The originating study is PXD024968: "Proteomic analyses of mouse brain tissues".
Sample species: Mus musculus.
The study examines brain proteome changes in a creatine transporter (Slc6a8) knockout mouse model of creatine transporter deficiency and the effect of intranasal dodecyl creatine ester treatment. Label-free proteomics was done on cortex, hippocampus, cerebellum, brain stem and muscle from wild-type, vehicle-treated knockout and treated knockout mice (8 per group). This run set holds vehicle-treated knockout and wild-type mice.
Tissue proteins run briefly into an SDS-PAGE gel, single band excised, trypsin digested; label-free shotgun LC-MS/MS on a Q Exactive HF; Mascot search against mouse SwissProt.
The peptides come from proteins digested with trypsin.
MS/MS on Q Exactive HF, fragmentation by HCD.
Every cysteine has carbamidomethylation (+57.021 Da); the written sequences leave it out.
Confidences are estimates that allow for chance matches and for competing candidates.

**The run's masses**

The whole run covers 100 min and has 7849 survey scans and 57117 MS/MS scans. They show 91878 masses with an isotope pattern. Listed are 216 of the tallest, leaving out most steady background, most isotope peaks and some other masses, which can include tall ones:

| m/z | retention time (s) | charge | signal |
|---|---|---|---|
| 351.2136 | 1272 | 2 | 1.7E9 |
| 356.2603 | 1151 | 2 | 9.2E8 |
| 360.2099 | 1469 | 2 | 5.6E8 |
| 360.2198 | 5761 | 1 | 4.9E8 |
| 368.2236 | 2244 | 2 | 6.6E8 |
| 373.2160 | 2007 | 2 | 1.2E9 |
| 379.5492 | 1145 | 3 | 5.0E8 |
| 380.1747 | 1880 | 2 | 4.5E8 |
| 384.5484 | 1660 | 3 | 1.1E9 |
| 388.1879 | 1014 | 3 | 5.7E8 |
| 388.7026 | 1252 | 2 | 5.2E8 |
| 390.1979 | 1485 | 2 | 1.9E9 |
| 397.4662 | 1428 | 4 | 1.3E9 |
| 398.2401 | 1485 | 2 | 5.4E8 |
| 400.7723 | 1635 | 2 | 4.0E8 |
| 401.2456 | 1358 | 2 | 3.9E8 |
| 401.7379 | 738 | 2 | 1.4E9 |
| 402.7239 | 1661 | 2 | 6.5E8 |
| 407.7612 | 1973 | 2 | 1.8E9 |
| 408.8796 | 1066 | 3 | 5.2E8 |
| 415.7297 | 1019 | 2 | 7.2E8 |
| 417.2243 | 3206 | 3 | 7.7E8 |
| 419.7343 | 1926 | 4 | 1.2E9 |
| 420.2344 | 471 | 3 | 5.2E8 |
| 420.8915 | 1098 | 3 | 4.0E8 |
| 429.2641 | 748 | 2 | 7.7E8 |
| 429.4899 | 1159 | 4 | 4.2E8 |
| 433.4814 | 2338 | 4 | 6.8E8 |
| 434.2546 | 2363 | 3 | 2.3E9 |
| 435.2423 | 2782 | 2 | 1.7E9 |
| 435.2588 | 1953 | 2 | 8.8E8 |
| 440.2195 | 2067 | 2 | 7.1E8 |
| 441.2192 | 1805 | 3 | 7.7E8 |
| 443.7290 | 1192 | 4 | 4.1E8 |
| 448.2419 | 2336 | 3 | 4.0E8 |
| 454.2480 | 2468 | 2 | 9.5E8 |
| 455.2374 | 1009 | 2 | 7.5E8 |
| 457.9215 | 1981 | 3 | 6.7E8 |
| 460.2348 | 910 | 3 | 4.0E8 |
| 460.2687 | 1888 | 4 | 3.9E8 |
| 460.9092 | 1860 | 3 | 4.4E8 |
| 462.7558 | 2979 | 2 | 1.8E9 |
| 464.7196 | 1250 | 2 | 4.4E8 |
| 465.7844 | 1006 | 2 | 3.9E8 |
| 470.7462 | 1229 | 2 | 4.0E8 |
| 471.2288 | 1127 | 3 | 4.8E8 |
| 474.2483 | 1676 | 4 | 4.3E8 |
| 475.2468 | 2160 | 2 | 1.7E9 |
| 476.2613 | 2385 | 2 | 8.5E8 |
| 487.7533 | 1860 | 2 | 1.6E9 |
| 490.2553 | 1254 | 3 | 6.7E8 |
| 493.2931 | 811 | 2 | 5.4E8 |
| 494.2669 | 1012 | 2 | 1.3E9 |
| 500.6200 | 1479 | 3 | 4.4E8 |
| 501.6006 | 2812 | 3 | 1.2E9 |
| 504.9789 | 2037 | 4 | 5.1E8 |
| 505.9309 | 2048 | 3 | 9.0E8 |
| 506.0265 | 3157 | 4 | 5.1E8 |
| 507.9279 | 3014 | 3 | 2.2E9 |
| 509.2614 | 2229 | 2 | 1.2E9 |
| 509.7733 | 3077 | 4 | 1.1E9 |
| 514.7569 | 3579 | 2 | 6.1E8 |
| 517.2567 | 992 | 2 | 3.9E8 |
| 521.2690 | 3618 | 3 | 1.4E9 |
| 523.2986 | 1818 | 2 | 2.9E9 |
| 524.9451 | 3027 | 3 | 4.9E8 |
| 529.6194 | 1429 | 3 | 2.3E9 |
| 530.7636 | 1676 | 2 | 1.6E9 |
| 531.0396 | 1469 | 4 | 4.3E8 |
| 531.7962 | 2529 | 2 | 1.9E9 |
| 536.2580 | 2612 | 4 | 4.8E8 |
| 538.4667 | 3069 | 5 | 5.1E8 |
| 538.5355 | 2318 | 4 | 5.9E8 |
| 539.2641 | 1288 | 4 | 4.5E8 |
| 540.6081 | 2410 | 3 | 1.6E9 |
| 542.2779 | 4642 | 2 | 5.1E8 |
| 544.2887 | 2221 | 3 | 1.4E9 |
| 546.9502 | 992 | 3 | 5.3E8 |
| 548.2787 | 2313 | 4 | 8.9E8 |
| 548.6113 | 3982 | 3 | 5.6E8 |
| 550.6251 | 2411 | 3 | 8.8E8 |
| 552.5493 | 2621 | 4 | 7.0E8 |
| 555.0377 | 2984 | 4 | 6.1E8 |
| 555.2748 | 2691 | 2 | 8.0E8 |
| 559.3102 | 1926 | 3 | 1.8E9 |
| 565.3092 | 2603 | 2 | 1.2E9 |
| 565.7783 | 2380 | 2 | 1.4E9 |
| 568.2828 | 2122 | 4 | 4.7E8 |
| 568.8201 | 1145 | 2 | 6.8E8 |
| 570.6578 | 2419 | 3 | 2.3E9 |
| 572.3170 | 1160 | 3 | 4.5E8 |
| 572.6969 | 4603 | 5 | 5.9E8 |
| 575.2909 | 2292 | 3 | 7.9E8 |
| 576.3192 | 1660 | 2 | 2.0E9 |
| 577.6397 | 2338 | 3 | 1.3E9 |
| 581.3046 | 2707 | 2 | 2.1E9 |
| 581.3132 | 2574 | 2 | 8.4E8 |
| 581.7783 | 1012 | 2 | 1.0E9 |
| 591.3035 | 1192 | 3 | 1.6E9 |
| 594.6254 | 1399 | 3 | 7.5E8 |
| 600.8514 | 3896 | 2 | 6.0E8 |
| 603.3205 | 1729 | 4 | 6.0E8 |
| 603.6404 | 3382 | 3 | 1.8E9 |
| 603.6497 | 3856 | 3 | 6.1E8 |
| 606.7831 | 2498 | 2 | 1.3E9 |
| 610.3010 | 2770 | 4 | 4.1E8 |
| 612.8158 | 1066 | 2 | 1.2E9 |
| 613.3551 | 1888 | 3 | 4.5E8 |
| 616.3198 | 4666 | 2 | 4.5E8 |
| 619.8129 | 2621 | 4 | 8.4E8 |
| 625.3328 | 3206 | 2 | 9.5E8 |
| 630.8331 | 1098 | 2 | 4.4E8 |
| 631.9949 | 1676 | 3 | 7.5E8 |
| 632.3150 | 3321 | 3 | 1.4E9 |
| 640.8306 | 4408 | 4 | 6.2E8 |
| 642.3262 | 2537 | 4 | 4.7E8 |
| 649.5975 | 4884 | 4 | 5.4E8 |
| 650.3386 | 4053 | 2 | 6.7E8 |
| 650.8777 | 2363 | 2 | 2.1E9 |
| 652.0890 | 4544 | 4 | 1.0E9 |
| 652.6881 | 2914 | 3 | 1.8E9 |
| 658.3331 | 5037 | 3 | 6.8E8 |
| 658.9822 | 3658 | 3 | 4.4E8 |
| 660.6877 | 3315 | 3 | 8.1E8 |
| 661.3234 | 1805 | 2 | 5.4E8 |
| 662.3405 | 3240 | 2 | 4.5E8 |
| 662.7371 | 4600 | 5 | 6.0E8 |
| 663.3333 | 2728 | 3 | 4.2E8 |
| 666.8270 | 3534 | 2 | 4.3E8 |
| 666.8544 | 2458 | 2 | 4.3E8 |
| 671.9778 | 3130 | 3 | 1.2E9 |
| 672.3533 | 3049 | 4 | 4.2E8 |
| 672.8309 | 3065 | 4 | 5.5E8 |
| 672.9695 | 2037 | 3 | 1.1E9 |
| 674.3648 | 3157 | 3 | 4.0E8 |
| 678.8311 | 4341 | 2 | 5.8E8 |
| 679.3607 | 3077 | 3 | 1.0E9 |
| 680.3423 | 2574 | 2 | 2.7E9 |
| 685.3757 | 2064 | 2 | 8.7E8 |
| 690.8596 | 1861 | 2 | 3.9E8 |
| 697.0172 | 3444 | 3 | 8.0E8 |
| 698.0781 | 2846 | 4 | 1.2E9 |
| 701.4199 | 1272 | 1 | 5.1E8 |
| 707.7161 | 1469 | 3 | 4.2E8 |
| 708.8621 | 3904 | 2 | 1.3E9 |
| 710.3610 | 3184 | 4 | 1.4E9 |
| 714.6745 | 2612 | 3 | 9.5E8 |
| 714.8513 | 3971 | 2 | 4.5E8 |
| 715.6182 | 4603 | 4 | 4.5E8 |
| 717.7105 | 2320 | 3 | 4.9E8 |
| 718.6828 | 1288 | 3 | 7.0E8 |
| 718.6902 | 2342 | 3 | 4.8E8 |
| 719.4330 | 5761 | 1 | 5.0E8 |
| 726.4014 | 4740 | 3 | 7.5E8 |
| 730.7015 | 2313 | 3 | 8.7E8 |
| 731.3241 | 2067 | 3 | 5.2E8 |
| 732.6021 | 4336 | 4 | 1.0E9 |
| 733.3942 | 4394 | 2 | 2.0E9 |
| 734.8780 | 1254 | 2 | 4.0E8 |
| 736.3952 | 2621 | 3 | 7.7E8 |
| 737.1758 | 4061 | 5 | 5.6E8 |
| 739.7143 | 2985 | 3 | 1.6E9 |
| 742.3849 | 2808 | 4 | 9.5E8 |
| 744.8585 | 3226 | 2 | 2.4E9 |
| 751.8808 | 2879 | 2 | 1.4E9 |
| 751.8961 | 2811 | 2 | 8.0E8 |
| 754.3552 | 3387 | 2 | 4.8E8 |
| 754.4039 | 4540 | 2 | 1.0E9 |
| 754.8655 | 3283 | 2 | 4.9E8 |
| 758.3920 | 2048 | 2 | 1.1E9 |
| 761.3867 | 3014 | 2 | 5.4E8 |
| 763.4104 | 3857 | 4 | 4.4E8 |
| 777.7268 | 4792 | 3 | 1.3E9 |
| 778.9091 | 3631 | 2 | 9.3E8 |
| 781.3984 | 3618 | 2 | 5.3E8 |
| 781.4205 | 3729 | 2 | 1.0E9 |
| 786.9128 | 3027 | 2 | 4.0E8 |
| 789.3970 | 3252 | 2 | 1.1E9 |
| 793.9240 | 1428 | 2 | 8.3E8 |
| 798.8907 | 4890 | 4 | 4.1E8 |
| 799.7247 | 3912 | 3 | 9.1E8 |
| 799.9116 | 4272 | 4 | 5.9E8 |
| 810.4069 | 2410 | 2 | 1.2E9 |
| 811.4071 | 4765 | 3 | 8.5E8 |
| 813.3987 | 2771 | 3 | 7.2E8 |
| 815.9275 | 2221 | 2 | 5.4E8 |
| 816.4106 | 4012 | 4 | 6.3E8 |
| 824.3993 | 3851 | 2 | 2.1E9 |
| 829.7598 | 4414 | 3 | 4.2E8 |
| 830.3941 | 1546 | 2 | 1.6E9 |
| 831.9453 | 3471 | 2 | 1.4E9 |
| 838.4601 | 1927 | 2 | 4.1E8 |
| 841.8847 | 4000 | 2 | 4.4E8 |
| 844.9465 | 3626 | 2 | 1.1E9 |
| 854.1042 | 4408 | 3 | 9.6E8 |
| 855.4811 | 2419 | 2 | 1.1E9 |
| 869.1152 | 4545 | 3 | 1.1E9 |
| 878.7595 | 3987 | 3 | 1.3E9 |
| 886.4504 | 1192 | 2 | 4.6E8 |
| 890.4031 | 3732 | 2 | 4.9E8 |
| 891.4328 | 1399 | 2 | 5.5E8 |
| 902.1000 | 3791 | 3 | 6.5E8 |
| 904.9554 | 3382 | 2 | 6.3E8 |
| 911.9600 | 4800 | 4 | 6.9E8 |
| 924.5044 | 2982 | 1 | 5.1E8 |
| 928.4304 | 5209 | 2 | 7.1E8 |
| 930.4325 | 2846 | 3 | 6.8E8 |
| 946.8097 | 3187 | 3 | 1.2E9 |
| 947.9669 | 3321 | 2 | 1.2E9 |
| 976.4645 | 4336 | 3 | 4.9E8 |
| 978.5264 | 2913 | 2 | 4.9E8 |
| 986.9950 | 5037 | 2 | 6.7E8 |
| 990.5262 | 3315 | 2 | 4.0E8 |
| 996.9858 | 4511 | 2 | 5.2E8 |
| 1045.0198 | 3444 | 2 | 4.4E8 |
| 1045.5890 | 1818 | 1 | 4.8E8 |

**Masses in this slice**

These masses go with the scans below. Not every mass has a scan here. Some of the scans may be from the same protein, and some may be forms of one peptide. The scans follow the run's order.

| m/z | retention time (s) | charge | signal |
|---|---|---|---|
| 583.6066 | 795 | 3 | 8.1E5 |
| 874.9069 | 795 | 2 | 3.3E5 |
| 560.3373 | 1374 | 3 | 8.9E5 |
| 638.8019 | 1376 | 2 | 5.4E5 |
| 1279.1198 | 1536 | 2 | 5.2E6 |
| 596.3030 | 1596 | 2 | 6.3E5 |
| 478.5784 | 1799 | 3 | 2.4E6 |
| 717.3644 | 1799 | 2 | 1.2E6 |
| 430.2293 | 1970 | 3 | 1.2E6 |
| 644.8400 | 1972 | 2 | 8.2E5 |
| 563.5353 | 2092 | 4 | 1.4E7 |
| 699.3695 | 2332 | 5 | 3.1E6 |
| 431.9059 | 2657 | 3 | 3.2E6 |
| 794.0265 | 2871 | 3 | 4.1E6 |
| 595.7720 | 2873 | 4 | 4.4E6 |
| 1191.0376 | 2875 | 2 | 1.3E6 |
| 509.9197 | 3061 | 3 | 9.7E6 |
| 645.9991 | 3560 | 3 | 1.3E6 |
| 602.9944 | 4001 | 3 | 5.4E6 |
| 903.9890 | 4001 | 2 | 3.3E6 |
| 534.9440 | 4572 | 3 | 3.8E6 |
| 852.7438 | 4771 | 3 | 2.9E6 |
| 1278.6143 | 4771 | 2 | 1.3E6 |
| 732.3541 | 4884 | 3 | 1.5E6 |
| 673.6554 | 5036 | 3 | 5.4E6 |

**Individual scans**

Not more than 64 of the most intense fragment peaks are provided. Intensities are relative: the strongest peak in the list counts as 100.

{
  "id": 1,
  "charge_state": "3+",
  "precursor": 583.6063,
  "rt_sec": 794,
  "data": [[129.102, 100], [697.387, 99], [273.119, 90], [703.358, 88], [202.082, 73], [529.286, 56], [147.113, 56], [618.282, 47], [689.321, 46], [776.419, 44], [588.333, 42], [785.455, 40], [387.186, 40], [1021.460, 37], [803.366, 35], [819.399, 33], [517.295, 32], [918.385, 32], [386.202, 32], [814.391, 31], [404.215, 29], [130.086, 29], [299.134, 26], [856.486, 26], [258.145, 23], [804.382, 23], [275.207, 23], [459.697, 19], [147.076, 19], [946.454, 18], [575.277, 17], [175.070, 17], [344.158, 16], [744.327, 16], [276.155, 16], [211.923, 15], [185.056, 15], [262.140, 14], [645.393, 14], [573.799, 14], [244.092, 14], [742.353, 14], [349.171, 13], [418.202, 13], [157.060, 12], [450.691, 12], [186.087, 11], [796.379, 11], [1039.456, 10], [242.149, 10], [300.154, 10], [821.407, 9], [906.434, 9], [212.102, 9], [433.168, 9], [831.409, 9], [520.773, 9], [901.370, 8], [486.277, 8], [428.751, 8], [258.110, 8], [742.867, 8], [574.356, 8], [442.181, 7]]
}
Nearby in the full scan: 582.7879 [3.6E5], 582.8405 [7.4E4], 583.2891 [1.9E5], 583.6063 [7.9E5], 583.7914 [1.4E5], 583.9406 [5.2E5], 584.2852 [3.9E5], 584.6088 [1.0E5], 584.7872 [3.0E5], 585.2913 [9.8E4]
ID: SSSRAEANDQDAIQEK 99%
Protein: Myotilin (Myot, Q9JIF9)
Labelled peaks: y1-H2O at 129.102 | y6 at 703.358 | y1 at 147.113 | b6 at 618.282 | b7 at 689.321 | y5 at 588.333 | y3-NH3 at 387.186 | b8 at 803.366 | y4 at 517.295 | b9 at 918.385 | y3-H2O at 386.202 | y7-NH3 at 814.391 | y3 at 404.215 | y1-NH3 at 130.086 | y2-H2O at 258.145 | b9(2+) at 459.697 | a2 at 147.076 | y8 at 946.454 | b2 at 175.070 | y2 at 276.155 | b3-H2O at 244.092 | b4 at 418.202 | b2-H2O at 157.060 | b9-H2O(2+) at 450.691 | AN internal at 186.087 | IQ internal at 242.149 | DAI internal at 300.154 | y7 at 831.409 | b9-NH3 at 901.370

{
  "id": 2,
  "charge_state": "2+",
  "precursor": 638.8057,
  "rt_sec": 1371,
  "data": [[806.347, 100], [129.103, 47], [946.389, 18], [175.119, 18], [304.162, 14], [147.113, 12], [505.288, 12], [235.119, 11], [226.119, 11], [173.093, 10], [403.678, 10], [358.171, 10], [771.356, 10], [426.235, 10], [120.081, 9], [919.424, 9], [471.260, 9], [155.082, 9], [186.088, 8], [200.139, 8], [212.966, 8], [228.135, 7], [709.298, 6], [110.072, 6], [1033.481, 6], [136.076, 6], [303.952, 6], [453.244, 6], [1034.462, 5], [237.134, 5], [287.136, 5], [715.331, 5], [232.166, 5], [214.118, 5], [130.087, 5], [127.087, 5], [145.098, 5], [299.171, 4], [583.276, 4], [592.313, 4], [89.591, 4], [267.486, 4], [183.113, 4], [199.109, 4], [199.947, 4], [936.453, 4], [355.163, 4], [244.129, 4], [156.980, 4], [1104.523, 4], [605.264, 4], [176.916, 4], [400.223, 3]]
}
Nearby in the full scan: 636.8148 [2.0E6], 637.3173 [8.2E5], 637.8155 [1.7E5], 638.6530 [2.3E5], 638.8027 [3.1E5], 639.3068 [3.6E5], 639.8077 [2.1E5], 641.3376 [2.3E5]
ID: ATANLPACSTDR 90%
Protein: Ubiquitin-associated domain-containing protein 1 (Ubac1, Q8VDI7)
Labelled peaks: y7 at 806.347 | y1 at 175.119 | b3-H2O at 226.119 | b2 at 173.093 | y7(2+) at 403.678 | b4 at 358.171 | y8 at 919.424 | b5 at 471.260 | b2-H2O at 155.082 | AN internal at 186.088 | NL-CO internal at 200.139 | NL internal at 228.135 | y6 at 709.298 | y9 at 1033.481 | b5-H2O at 453.244 | TAN internal at 287.136 | a2 at 145.098 | ANL internal at 299.171 | b3 at 244.129 | y10 at 1104.523 | TANL internal at 400.223

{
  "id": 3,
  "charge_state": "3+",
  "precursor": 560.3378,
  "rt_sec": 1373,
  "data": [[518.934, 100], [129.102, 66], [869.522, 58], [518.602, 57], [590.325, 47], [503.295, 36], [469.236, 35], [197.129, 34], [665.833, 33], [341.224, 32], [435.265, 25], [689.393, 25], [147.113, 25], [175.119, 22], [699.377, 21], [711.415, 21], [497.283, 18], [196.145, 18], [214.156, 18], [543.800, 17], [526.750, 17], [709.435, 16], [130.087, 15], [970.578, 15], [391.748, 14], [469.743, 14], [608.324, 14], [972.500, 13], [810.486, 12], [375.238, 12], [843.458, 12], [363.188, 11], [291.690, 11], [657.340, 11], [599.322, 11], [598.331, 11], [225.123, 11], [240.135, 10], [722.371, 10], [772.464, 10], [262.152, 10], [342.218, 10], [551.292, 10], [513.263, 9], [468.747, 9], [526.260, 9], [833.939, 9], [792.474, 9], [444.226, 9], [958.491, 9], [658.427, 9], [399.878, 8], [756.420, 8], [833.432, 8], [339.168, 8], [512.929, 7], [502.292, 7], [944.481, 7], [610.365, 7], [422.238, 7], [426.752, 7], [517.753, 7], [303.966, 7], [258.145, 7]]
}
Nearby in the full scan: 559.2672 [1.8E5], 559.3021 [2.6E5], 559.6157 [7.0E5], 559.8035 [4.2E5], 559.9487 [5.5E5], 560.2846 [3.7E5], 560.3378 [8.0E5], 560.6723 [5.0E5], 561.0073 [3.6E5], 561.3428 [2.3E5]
ID: RKPDIVTPNGLNVKK 99%
Protein: Glycogen [starch] synthase, muscle (Gys1, Q9Z1E4)
Labelled peaks: y1-H2O at 129.102 | y8 at 869.522 | y8(2+) at 435.265 | y13-NH3(2+) at 689.393 | y1 at 147.113 | b4 at 497.283 | b6 at 709.435 | y1-NH3 at 130.087 | y9 at 970.578 | b7 at 810.486 | b4-H2O(2+) at 240.135 | y7 at 772.464 | b7-H2O at 792.474 | y6 at 658.427 | b9-H2O(2+) at 502.292 | b5 at 610.365 | y8-NH3(2+) at 426.752

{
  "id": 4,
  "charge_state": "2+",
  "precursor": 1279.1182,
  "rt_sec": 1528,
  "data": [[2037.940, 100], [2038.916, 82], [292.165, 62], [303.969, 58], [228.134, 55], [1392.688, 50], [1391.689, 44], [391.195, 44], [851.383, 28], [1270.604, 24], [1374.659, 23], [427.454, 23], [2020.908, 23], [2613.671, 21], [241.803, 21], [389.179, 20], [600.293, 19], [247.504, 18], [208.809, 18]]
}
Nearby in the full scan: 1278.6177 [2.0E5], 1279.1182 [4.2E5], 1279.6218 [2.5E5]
ID: no confident match

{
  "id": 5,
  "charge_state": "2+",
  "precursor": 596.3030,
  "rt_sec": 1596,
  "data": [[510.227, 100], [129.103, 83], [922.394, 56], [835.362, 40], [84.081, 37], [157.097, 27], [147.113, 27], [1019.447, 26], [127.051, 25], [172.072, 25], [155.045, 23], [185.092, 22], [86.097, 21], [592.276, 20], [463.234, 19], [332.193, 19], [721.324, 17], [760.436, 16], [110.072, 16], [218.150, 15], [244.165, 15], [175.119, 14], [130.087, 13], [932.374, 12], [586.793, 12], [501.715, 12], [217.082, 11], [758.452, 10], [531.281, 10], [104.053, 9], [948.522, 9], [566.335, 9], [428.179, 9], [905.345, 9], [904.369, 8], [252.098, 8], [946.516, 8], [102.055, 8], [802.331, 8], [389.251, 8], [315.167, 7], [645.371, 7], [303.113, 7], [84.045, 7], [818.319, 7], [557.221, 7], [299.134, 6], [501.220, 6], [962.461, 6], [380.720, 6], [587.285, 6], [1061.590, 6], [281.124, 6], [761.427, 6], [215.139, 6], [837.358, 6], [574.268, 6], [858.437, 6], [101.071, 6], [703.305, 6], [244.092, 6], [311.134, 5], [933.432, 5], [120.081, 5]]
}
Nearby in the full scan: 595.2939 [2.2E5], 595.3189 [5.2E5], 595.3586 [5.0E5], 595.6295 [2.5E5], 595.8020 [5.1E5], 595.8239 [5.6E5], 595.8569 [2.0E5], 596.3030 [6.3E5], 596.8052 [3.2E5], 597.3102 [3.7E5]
ID: MNGMLLNDRK 90%
Protein: Polyadenylate-binding protein (Pabpc4, Q6PHQ9) (or a close relative)
Labelled peaks: y1-H2O at 129.103 | Imm-K-NH3 at 84.081 | y1 at 147.113 | Imm-L/I at 86.097 | y1-NH3 at 130.087 | y6 at 758.452 | Imm-M at 104.053 | y8 at 946.516 | y5 at 645.371 | b3 at 303.113

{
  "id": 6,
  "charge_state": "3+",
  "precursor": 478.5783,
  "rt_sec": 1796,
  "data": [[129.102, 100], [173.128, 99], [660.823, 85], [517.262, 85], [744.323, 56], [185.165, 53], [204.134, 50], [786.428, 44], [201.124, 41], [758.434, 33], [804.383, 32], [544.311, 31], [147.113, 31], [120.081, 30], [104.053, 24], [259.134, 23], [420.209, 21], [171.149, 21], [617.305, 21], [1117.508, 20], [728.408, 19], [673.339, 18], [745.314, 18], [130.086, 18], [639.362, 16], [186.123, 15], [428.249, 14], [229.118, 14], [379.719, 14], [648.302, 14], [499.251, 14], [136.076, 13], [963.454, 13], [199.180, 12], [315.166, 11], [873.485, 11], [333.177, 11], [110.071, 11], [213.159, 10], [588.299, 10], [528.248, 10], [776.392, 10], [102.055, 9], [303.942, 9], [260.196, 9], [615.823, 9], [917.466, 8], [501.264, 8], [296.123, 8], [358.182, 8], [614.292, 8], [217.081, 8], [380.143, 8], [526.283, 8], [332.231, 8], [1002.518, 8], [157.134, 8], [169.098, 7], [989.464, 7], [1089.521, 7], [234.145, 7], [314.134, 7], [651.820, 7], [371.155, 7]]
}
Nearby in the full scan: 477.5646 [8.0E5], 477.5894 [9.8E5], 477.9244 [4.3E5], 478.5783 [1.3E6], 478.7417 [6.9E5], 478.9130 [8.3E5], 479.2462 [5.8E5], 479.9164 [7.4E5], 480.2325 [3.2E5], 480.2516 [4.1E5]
ID: ISNRPAFMPSEGK 99%
Protein: Alpha-actinin-2 (Actn2, Q9JI91)
Labelled peaks: y1-H2O at 129.102 | a2 at 173.128 | y12(2+) at 660.823 | y5 at 517.262 | y2 at 204.134 | b7 at 786.428 | b2 at 201.124 | a7 at 758.434 | y1 at 147.113 | Imm-F at 120.081 | Imm-M at 104.053 | y5(2+) at 259.134 | y4 at 420.209 | y11(2+) at 617.305 | y1-NH3 at 130.086 | b6 at 639.362 | y2-H2O at 186.123 | y6 at 648.302 | y5-H2O at 499.251 | y9 at 963.454 | b3 at 315.166 | y3 at 333.177 | Imm-E at 102.055 | b8 at 917.466 | PSE-H2O internal at 296.123 | SNR internal at 358.182 | SE internal at 217.081 | PA internal at 169.098 | PSE internal at 314.134 | y12-H2O(2+) at 651.820 | PSEG internal at 371.155

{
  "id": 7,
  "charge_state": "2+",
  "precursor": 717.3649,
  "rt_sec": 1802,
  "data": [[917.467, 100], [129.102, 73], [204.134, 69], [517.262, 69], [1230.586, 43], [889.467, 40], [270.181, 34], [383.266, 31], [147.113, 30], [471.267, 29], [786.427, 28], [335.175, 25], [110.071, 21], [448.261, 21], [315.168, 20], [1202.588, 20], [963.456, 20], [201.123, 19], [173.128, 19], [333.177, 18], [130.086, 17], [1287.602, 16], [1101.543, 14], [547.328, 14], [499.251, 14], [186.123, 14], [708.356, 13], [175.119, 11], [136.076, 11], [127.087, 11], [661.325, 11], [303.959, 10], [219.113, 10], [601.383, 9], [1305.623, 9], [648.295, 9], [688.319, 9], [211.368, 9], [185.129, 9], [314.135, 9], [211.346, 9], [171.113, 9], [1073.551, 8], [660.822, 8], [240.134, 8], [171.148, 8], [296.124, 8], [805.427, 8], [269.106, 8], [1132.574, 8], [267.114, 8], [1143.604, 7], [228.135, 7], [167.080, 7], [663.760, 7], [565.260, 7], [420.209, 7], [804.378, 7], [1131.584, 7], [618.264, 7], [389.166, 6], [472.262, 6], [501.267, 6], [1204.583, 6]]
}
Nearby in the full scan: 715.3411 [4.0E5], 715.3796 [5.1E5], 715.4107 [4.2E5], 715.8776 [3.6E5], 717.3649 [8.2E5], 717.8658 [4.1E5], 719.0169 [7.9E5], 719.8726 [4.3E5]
The same neutral mass as scan 6, in a different charge state and at about the same time. Shared peaks include that scan's y1, y2, y3, y4, y5, y6, y9 and y12(2+).
ID: ISNRPAFMPSEGK 99%
Protein: Alpha-actinin-2 (Actn2, Q9JI91)
Labelled peaks: b8 at 917.467 | y1-H2O at 129.102 | y2 at 204.134 | y5 at 517.262 | b11 at 1230.586 | a8 at 889.467 | y1 at 147.113 | b4 at 471.267 | b7 at 786.427 | b3 at 315.168 | y9 at 963.456 | b2 at 201.123 | a2 at 173.128 | y3 at 333.177 | y1-NH3 at 130.086 | b12 at 1287.602 | b10 at 1101.543 | y5-H2O at 499.251 | y2-H2O at 186.123 | p-H2O(2+) at 708.356 | y12(2+) 13C at 661.325 | AF internal at 219.113 | y6 at 648.295 | PSE internal at 314.135 | a10 at 1073.551 | y12(2+) at 660.822 | PSE-H2O internal at 296.124 | y4 at 420.209

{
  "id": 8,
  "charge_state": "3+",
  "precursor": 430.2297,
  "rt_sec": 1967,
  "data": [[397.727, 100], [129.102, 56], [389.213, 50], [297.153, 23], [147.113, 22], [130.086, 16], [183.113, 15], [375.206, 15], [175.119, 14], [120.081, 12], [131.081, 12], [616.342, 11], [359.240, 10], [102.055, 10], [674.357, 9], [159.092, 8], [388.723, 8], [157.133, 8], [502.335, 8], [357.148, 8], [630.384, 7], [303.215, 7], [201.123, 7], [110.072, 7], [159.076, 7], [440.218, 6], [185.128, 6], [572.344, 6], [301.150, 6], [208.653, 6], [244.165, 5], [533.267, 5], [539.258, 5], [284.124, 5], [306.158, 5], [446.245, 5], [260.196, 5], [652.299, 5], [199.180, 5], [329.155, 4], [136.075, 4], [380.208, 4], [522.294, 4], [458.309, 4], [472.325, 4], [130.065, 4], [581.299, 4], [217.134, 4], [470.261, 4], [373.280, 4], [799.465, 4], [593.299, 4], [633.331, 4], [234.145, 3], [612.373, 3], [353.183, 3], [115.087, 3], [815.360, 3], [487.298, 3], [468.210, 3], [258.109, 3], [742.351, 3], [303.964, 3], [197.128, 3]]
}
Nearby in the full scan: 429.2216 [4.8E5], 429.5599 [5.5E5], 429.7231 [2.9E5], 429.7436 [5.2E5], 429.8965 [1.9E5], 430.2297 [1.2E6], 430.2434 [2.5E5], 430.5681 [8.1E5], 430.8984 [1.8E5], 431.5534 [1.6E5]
ID: KGDWKDLAPMK 90%
Protein: Kelch-like protein 41 (Klhl41, A2AUC9)
Labelled peaks: y1-H2O at 129.102 | y1 at 147.113 | y1-NH3 at 130.086 | y3 at 375.206 | y6 at 674.357 | Imm-W at 159.092 | b3 at 301.150 | b3-NH3 at 284.124 | y4 at 446.245

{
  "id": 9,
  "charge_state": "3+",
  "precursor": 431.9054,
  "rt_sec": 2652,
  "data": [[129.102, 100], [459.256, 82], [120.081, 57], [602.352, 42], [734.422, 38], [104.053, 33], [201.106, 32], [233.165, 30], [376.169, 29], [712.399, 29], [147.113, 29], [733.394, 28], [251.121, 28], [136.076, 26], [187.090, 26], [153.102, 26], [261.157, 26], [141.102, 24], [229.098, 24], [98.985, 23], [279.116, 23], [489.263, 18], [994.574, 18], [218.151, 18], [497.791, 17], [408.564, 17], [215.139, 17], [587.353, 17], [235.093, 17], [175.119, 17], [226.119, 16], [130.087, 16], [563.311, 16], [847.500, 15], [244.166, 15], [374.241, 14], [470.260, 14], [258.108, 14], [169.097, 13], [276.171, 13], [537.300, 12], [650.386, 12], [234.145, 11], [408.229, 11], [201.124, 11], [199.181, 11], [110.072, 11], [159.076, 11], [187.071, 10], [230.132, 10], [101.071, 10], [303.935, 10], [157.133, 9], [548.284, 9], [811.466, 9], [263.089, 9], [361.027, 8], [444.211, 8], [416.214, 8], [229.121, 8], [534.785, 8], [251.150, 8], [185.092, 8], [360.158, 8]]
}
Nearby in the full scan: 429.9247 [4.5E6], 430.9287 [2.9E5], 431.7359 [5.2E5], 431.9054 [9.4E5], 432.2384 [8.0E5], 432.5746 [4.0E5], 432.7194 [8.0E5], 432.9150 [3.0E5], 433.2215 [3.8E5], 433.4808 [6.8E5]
ID: APMFIFKPQSK 99%
Protein: Myotilin (Myot, Q9JIF9)
Labelled peaks: y1-H2O at 129.102 | y4 at 459.256 | Imm-F at 120.081 | y6 at 734.422 | Imm-M at 104.053 | PMF internal at 376.169 | y1 at 147.113 | a2 at 141.102 | y8 at 994.574 | y8(2+) at 497.791 | y5 at 587.353 | y1-NH3 at 130.087 | y9(2+) at 563.311 | y7 at 847.500 | b2 at 169.097 | y2 at 234.145 | y10(3+) at 408.229 | y4(2+) at 230.132 | Imm-Q at 101.071

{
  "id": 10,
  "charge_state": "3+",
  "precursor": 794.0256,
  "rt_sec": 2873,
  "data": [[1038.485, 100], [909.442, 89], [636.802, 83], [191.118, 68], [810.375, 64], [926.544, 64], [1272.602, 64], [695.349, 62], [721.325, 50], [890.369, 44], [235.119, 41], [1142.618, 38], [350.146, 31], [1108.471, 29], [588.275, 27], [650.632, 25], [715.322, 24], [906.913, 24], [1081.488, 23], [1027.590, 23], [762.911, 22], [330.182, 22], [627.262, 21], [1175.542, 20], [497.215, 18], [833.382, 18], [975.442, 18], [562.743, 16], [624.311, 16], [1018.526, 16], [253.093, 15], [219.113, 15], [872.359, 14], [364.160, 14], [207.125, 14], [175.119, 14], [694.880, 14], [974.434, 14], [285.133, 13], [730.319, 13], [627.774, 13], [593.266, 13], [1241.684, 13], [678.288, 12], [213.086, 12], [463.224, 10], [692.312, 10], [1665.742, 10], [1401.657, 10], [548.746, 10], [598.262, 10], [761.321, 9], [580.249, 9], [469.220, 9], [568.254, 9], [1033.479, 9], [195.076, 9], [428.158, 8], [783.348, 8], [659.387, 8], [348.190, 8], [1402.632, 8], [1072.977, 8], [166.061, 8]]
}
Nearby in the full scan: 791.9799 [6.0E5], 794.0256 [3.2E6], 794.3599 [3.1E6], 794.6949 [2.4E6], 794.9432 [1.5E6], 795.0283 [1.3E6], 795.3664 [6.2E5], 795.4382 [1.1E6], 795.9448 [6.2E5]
ID: AFPDHFTYEPHEVDATQGYR 99%
Protein: Glycogen [starch] synthase, muscle (Gys1, Q9Z1E4)
Labelled peaks: y9 at 1038.485 | y8 at 909.442 | y11(2+) at 636.802 | a2 at 191.118 | y7 at 810.375 | y11 at 1272.602 | y6 at 695.349 | y18(3+) at 721.325 | PH internal at 235.119 | PDH internal at 350.146 | b9 at 1108.471 | y10(2+) at 588.275 | b6 at 715.322 | y15(2+) at 906.913 | y18(2+) at 1081.488 | y10 at 1175.542 | FPDH internal at 497.215 | y14(2+) at 833.382 | y16(2+) at 975.442 | y5 at 624.311 | DH internal at 253.093 | b2 at 219.113 | EPH internal at 364.160 | PH-CO internal at 207.125 | y1 at 175.119 | HF internal at 285.133 | PD internal at 213.086 | y12-H2O(2+) at 692.312 | y14 at 1665.742 | y12 at 1401.657 | PDHFT internal at 598.262 | PDHFTY internal at 761.321 | b5 at 568.254 | y18-NH3(2+) at 1072.977
Apparently also in the isolation window: VTFVDTPGIIENRK/2 at m/z 794.94, with b3 at 348.190 | y5 at 659.387 | y8 at 926.544 | y9 at 1027.590 | y10 at 1142.618 | y11 at 1241.684

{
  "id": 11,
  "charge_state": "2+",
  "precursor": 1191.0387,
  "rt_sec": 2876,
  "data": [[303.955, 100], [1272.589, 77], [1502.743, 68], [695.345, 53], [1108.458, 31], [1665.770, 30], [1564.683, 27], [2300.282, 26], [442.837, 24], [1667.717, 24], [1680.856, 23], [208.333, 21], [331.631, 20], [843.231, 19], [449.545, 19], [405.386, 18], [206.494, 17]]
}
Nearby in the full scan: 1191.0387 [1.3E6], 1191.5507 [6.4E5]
ID: AFPDHFTYEPHEVDATQGYR selected as M+1 60%
Protein: Glycogen [starch] synthase, muscle (Gys1, Q9Z1E4), if the peptide is right
Labelled peaks: y11 at 1272.589 | y6 at 695.345 | b9 at 1108.458 | y14 at 1665.770 | y13 at 1564.683 | b14-H2O at 1667.717

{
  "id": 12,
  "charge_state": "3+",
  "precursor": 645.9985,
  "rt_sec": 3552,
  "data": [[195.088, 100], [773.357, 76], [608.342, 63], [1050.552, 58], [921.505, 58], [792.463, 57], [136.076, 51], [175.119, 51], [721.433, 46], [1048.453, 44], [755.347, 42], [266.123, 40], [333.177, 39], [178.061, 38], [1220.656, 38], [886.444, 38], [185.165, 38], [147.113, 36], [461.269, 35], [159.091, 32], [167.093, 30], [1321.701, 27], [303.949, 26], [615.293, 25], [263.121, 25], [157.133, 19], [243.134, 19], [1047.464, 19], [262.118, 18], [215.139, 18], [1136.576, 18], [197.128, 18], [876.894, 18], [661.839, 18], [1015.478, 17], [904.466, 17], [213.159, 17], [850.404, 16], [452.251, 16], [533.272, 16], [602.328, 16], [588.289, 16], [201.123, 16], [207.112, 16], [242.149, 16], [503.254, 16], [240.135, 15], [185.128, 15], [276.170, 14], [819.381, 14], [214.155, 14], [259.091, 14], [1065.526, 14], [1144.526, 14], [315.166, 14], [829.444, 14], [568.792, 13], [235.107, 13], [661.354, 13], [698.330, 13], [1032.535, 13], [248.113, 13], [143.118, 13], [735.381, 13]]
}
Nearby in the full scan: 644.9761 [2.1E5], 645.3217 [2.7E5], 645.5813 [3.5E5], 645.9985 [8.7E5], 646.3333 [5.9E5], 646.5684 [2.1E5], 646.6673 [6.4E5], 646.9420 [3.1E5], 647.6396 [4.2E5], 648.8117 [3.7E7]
ID: GHAYSVTGLEEALFKGEK 99%
Protein: Calpain-3 (Capn3, Q64691)
Labelled peaks: b2 at 195.088 | b8 at 773.357 | y5 at 608.342 | y9 at 1050.552 | y8 at 921.505 | y7 at 792.463 | Imm-Y at 136.076 | y6 at 721.433 | b8-H2O at 755.347 | b3 at 266.123 | y3 at 333.177 | y11 at 1220.656 | b9 at 886.444 | y1 at 147.113 | y4 at 461.269 | y3(2+) at 167.093 | y12 at 1321.701 | b6 at 615.293 | AL-CO internal at 157.133 | LE internal at 243.134 | LE-CO internal at 215.139 | b10 at 1015.478 | y8-H2O(2+) at 452.251 | VT internal at 201.123 | AY-CO internal at 207.112 | AL internal at 185.128 | FK internal at 276.170 | EE internal at 259.091 | b11 at 1144.526 | y3-H2O at 315.166 | AY internal at 235.107 | y12(2+) at 661.354 | b7-H2O at 698.330 | y9-H2O at 1032.535 | b3-H2O at 248.113

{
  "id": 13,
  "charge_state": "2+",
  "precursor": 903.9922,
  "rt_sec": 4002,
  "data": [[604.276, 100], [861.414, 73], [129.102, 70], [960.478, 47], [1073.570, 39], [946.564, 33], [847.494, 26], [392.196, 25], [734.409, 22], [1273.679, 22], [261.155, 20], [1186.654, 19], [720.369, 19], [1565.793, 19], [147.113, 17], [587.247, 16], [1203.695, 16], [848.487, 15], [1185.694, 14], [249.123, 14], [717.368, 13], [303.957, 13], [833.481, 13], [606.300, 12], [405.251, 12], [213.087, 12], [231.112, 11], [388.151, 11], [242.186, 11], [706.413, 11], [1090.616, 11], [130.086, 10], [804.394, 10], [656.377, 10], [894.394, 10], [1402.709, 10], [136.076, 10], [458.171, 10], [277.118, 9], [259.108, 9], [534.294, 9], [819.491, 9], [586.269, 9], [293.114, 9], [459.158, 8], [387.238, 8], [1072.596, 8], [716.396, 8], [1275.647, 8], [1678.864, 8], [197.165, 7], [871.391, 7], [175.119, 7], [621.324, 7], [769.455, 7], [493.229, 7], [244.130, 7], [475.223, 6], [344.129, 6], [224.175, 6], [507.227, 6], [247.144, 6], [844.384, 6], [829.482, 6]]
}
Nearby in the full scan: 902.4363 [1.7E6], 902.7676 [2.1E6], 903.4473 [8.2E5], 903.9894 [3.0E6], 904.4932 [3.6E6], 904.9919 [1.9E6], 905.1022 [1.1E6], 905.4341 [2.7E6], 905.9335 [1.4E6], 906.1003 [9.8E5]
ID: KLYESLLVGSLPDMNK 99%
Protein: Glycogen [starch] synthase, muscle (Gys1, Q9Z1E4)
Labelled peaks: y5 at 604.276 | y8 at 861.414 | y1-H2O at 129.102 | y9 at 960.478 | y10 at 1073.570 | b8 at 946.564 | b7 at 847.494 | y3 at 392.196 | b6 at 734.409 | y12 at 1273.679 | y2 at 261.155 | y11 at 1186.654 | y14 at 1565.793 | y1 at 147.113 | y5-NH3 at 587.247 | b11 at 1203.695 | b11-H2O at 1185.694 | y6 at 717.368 | b3 at 405.251 | PD internal at 213.087 | b2 at 242.186 | a6 at 706.413 | b10 at 1090.616 | y1-NH3 at 130.086 | y7 at 804.394 | y13 at 1402.709 | Imm-Y at 136.076 | PDMN internal at 458.171 | b4 at 534.294 | y5-H2O at 586.269 | YE internal at 293.114 | b3-H2O at 387.238 | b10-H2O at 1072.596 | b6-H2O at 716.396 | y15 at 1678.864 | b5 at 621.324 | LYES internal at 493.229 | y2-NH3 at 244.130 | PDM internal at 344.129 | b2-H2O at 224.175 | y4 at 507.227 | y8-NH3 at 844.384 | b7-H2O at 829.482

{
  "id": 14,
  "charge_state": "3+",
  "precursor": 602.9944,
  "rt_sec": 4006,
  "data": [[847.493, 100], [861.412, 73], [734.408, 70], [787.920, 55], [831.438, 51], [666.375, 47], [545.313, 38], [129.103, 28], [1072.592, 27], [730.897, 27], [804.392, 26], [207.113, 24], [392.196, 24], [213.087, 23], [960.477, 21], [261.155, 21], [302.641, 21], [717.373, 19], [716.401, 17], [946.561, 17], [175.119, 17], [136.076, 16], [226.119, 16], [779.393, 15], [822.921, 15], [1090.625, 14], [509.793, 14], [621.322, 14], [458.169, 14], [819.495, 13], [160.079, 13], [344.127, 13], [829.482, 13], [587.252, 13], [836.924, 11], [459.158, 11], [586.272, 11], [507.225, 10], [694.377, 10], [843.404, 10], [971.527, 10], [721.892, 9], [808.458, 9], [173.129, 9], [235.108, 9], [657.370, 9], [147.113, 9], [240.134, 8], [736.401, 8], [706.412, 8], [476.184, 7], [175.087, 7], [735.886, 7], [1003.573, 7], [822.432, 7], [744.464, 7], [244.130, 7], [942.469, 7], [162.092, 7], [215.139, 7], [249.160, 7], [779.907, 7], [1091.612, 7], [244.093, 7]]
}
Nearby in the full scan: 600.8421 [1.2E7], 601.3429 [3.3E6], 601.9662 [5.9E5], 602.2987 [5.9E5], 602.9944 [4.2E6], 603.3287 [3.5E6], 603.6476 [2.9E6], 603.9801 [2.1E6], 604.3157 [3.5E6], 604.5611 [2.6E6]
Same neutral mass as scan 13, at another charge and at about the same time. The peaks in common include scan 13's b8, y1, y2, y3, y4, y7, y8 and y9.
ID: KLYESLLVGSLPDMNK 99%
Protein: Glycogen [starch] synthase, muscle (Gys1, Q9Z1E4)
Labelled peaks: b7 at 847.493 | y8 at 861.412 | b6 at 734.408 | y1-H2O at 129.103 | y7 at 804.392 | y3 at 392.196 | PD internal at 213.087 | y9 at 960.477 | y2 at 261.155 | y5(2+) at 302.641 | b6-H2O at 716.401 | b8 at 946.561 | Imm-Y at 136.076 | b5 at 621.322 | PDMN internal at 458.169 | a7 at 819.495 | PDM internal at 344.127 | b7-H2O at 829.482 | y5-NH3 at 587.252 | y4 at 507.225 | y8-H2O at 843.404 | y1 at 147.113 | a6 at 706.412 | b9 at 1003.573 | y2-NH3 at 244.130 | y9-H2O at 942.469

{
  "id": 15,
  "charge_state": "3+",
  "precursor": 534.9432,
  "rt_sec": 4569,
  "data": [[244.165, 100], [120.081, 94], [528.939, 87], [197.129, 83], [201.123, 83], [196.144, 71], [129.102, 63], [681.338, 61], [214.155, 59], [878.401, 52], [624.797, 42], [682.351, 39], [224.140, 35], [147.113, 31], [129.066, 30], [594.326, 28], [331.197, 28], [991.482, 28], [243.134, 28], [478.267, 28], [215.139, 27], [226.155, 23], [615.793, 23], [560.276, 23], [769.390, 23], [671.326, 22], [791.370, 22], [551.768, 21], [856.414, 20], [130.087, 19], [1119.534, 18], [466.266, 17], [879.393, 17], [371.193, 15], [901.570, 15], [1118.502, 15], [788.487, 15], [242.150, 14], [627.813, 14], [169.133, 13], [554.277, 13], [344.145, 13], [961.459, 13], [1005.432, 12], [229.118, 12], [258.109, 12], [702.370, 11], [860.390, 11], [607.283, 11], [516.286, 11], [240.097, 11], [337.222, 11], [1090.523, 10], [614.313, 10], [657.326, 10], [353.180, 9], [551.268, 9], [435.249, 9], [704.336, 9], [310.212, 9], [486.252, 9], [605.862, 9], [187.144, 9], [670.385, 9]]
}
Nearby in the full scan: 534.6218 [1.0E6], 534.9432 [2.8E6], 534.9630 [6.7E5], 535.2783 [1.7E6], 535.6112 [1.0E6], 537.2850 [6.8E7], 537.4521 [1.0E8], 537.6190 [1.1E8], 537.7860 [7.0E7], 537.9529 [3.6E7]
ID: KIAGGGSAGSDPVSTNGK 40%
Protein: Putative Polycomb group protein ASXL2 (Asxl2, Q8BZ32), if the peptide is right
Labelled peaks: p-H2O(3+) at 528.939 | y1-H2O at 129.102 | b9-NH3 at 682.351 | y1 at 147.113 | y12(2+) at 560.276 | b10-NH3 at 769.390 | y1-NH3 at 130.087 | y12 at 1119.534 | y10 at 961.459 | y7 at 702.370 | y12-H2O(2+) at 551.268

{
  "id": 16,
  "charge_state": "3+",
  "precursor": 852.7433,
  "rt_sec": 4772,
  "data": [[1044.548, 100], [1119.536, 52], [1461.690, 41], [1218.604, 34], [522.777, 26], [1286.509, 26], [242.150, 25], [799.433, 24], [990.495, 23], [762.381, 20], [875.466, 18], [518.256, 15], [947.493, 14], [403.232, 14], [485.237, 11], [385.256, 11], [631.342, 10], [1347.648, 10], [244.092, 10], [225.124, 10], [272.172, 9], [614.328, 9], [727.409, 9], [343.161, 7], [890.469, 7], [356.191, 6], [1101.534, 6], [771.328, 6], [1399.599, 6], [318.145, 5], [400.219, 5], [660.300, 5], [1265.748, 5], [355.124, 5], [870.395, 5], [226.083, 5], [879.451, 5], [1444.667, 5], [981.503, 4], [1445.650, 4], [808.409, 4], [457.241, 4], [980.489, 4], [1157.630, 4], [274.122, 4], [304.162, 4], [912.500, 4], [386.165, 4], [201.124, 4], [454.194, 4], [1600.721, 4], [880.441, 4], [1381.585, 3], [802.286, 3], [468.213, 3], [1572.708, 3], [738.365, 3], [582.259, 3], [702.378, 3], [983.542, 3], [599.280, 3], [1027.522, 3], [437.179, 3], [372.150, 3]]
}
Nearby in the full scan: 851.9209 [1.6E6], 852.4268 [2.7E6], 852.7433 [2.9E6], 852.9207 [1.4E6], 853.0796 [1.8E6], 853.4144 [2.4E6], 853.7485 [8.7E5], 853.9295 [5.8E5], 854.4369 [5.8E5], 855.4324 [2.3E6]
ID: AGAGEVNGDVGDEDLLPGYLNDIPR 99%
Protein: Kelch-like protein 41 (Klhl41, A2AUC9)
Labelled peaks: y9 at 1044.548 | y9(2+) at 522.777 | b14 at 1286.509 | y8 at 947.493 | b6 at 485.237 | y3 at 385.256 | y2 at 272.172 | y5 at 614.328 | y6 at 727.409 | EVN internal at 343.161 | y7 at 890.469 | b9 at 771.328 | b15 at 1399.599 | PGY internal at 318.145 | PGYLND internal at 660.300 | b10 at 870.395 | a6 at 457.241 | y10 at 1157.630 | b5 at 386.165 | b15-H2O at 1381.585 | b7 at 599.280 | y9-NH3 at 1027.522

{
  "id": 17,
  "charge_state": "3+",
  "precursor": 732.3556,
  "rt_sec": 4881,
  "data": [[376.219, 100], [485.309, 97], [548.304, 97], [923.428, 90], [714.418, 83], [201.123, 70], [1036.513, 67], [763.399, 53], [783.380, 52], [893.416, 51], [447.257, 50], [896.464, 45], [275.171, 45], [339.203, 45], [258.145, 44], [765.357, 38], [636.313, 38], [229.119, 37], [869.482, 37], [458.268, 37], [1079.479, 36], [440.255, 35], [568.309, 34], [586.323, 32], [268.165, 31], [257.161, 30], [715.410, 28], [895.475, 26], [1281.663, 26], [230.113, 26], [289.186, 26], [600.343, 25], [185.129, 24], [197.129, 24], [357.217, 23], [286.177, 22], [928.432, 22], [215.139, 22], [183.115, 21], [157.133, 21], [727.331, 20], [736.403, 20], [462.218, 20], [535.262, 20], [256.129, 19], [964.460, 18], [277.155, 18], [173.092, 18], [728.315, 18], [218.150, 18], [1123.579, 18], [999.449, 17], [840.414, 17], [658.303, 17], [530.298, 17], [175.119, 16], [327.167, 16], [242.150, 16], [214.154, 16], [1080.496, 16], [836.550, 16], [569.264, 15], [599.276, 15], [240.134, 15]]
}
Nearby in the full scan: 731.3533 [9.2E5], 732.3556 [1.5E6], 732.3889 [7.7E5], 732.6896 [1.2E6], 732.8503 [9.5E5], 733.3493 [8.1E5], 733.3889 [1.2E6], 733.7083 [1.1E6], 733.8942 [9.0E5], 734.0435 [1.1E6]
ID: DLQTEASLDSVLCYDPVAAK 90%
Protein: Kelch-like protein 41 (Klhl41, A2AUC9)
Labelled peaks: y5 at 485.309 | y8 at 923.428 | a2 at 201.123 | y9 at 1036.513 | y7 at 763.399 | PVAA internal at 339.203 | b2 at 229.119 | PVA internal at 268.165 | y3 at 289.186 | b7-H2O at 727.331 | y8(2+) at 462.218 | b7-NH3 at 728.315 | y2 at 218.150 | b8-H2O at 840.414 | b6 at 658.303 | VAA internal at 242.150

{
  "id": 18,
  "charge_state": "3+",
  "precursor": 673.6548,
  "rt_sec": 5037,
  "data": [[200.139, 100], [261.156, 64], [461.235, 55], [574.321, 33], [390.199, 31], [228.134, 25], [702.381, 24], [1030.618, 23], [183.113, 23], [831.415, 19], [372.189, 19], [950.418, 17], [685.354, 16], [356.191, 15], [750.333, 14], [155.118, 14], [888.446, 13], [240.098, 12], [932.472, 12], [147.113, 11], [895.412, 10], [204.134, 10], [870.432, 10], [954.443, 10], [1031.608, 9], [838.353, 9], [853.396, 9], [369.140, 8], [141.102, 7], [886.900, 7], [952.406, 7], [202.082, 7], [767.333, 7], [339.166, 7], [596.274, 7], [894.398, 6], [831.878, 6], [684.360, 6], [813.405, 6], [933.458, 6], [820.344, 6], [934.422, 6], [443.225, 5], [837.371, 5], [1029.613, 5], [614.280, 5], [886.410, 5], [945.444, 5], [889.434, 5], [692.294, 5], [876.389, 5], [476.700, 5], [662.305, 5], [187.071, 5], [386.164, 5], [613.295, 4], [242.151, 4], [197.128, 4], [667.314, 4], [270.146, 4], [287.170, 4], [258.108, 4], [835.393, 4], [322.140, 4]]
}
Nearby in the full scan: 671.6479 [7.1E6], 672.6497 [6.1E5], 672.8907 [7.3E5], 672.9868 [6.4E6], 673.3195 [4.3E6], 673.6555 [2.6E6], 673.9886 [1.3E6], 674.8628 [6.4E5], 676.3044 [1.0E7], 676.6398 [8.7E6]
ID: unidentified

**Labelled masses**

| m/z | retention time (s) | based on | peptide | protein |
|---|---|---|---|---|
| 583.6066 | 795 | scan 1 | SSSRAEANDQDAIQEK | Myot |
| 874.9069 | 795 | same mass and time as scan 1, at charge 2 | SSSRAEANDQDAIQEK | Myot |
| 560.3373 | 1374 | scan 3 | RKPDIVTPNGLNVKK | Gys1 |
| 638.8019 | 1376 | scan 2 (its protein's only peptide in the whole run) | ATANLPACSTDR | Ubac1 (rests on one peptide) |
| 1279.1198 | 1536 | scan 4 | no label | - |
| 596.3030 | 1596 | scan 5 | MNGMLLNDRK | Pabpc4 (or a close relative) |
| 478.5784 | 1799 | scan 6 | ISNRPAFMPSEGK | Actn2 |
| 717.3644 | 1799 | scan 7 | ISNRPAFMPSEGK | Actn2 |
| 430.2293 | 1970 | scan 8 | KGDWKDLAPMK | Klhl41 |
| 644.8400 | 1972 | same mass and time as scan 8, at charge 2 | KGDWKDLAPMK | Klhl41 |
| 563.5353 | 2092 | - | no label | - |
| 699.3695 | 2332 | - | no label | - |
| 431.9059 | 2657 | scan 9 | APMFIFKPQSK | Myot |
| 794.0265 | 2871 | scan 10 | AFPDHFTYEPHEVDATQGYR | Gys1 |
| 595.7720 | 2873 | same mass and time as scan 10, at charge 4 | AFPDHFTYEPHEVDATQGYR | Gys1 |
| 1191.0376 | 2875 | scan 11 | AFPDHFTYEPHEVDATQGYR selected as M+1 (uncertain) | Gys1, if the peptide is right |
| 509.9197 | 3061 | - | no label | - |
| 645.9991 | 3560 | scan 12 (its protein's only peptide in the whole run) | GHAYSVTGLEEALFKGEK | Capn3 (rests on one peptide) |
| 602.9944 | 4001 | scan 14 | KLYESLLVGSLPDMNK | Gys1 |
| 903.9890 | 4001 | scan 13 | KLYESLLVGSLPDMNK | Gys1 |
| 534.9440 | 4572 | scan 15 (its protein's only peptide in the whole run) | KIAGGGSAGSDPVSTNGK (only a guess) | Asxl2, if the peptide is right (rests on one peptide) |
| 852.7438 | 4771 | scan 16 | AGAGEVNGDVGDEDLLPGYLNDIPR | Klhl41 |
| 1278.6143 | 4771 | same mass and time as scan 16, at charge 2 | AGAGEVNGDVGDEDLLPGYLNDIPR | Klhl41 |
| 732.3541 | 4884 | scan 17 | DLQTEASLDSVLCYDPVAAK | Klhl41 |
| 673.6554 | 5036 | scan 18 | no label | - |

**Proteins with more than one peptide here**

- Scans 1 and 9: 2 peptides of Myotilin (Myot, Q9JIF9). These scans cover residues 229-244 and 346-356 of its 496 residues.
- Scans 3, 10, 13 and 14: 3 peptides of Glycogen [starch] synthase, muscle (Gys1, Q9Z1E4). These scans cover residues 272-286, 403-418 and 616-635 of its 738 residues. Scan 11 may belong here too.
- Scans 8, 16 and 17: 3 peptides of Kelch-like protein 41 (Klhl41, A2AUC9). These scans cover residues 273-297, 407-426 and 472-482 of its 606 residues.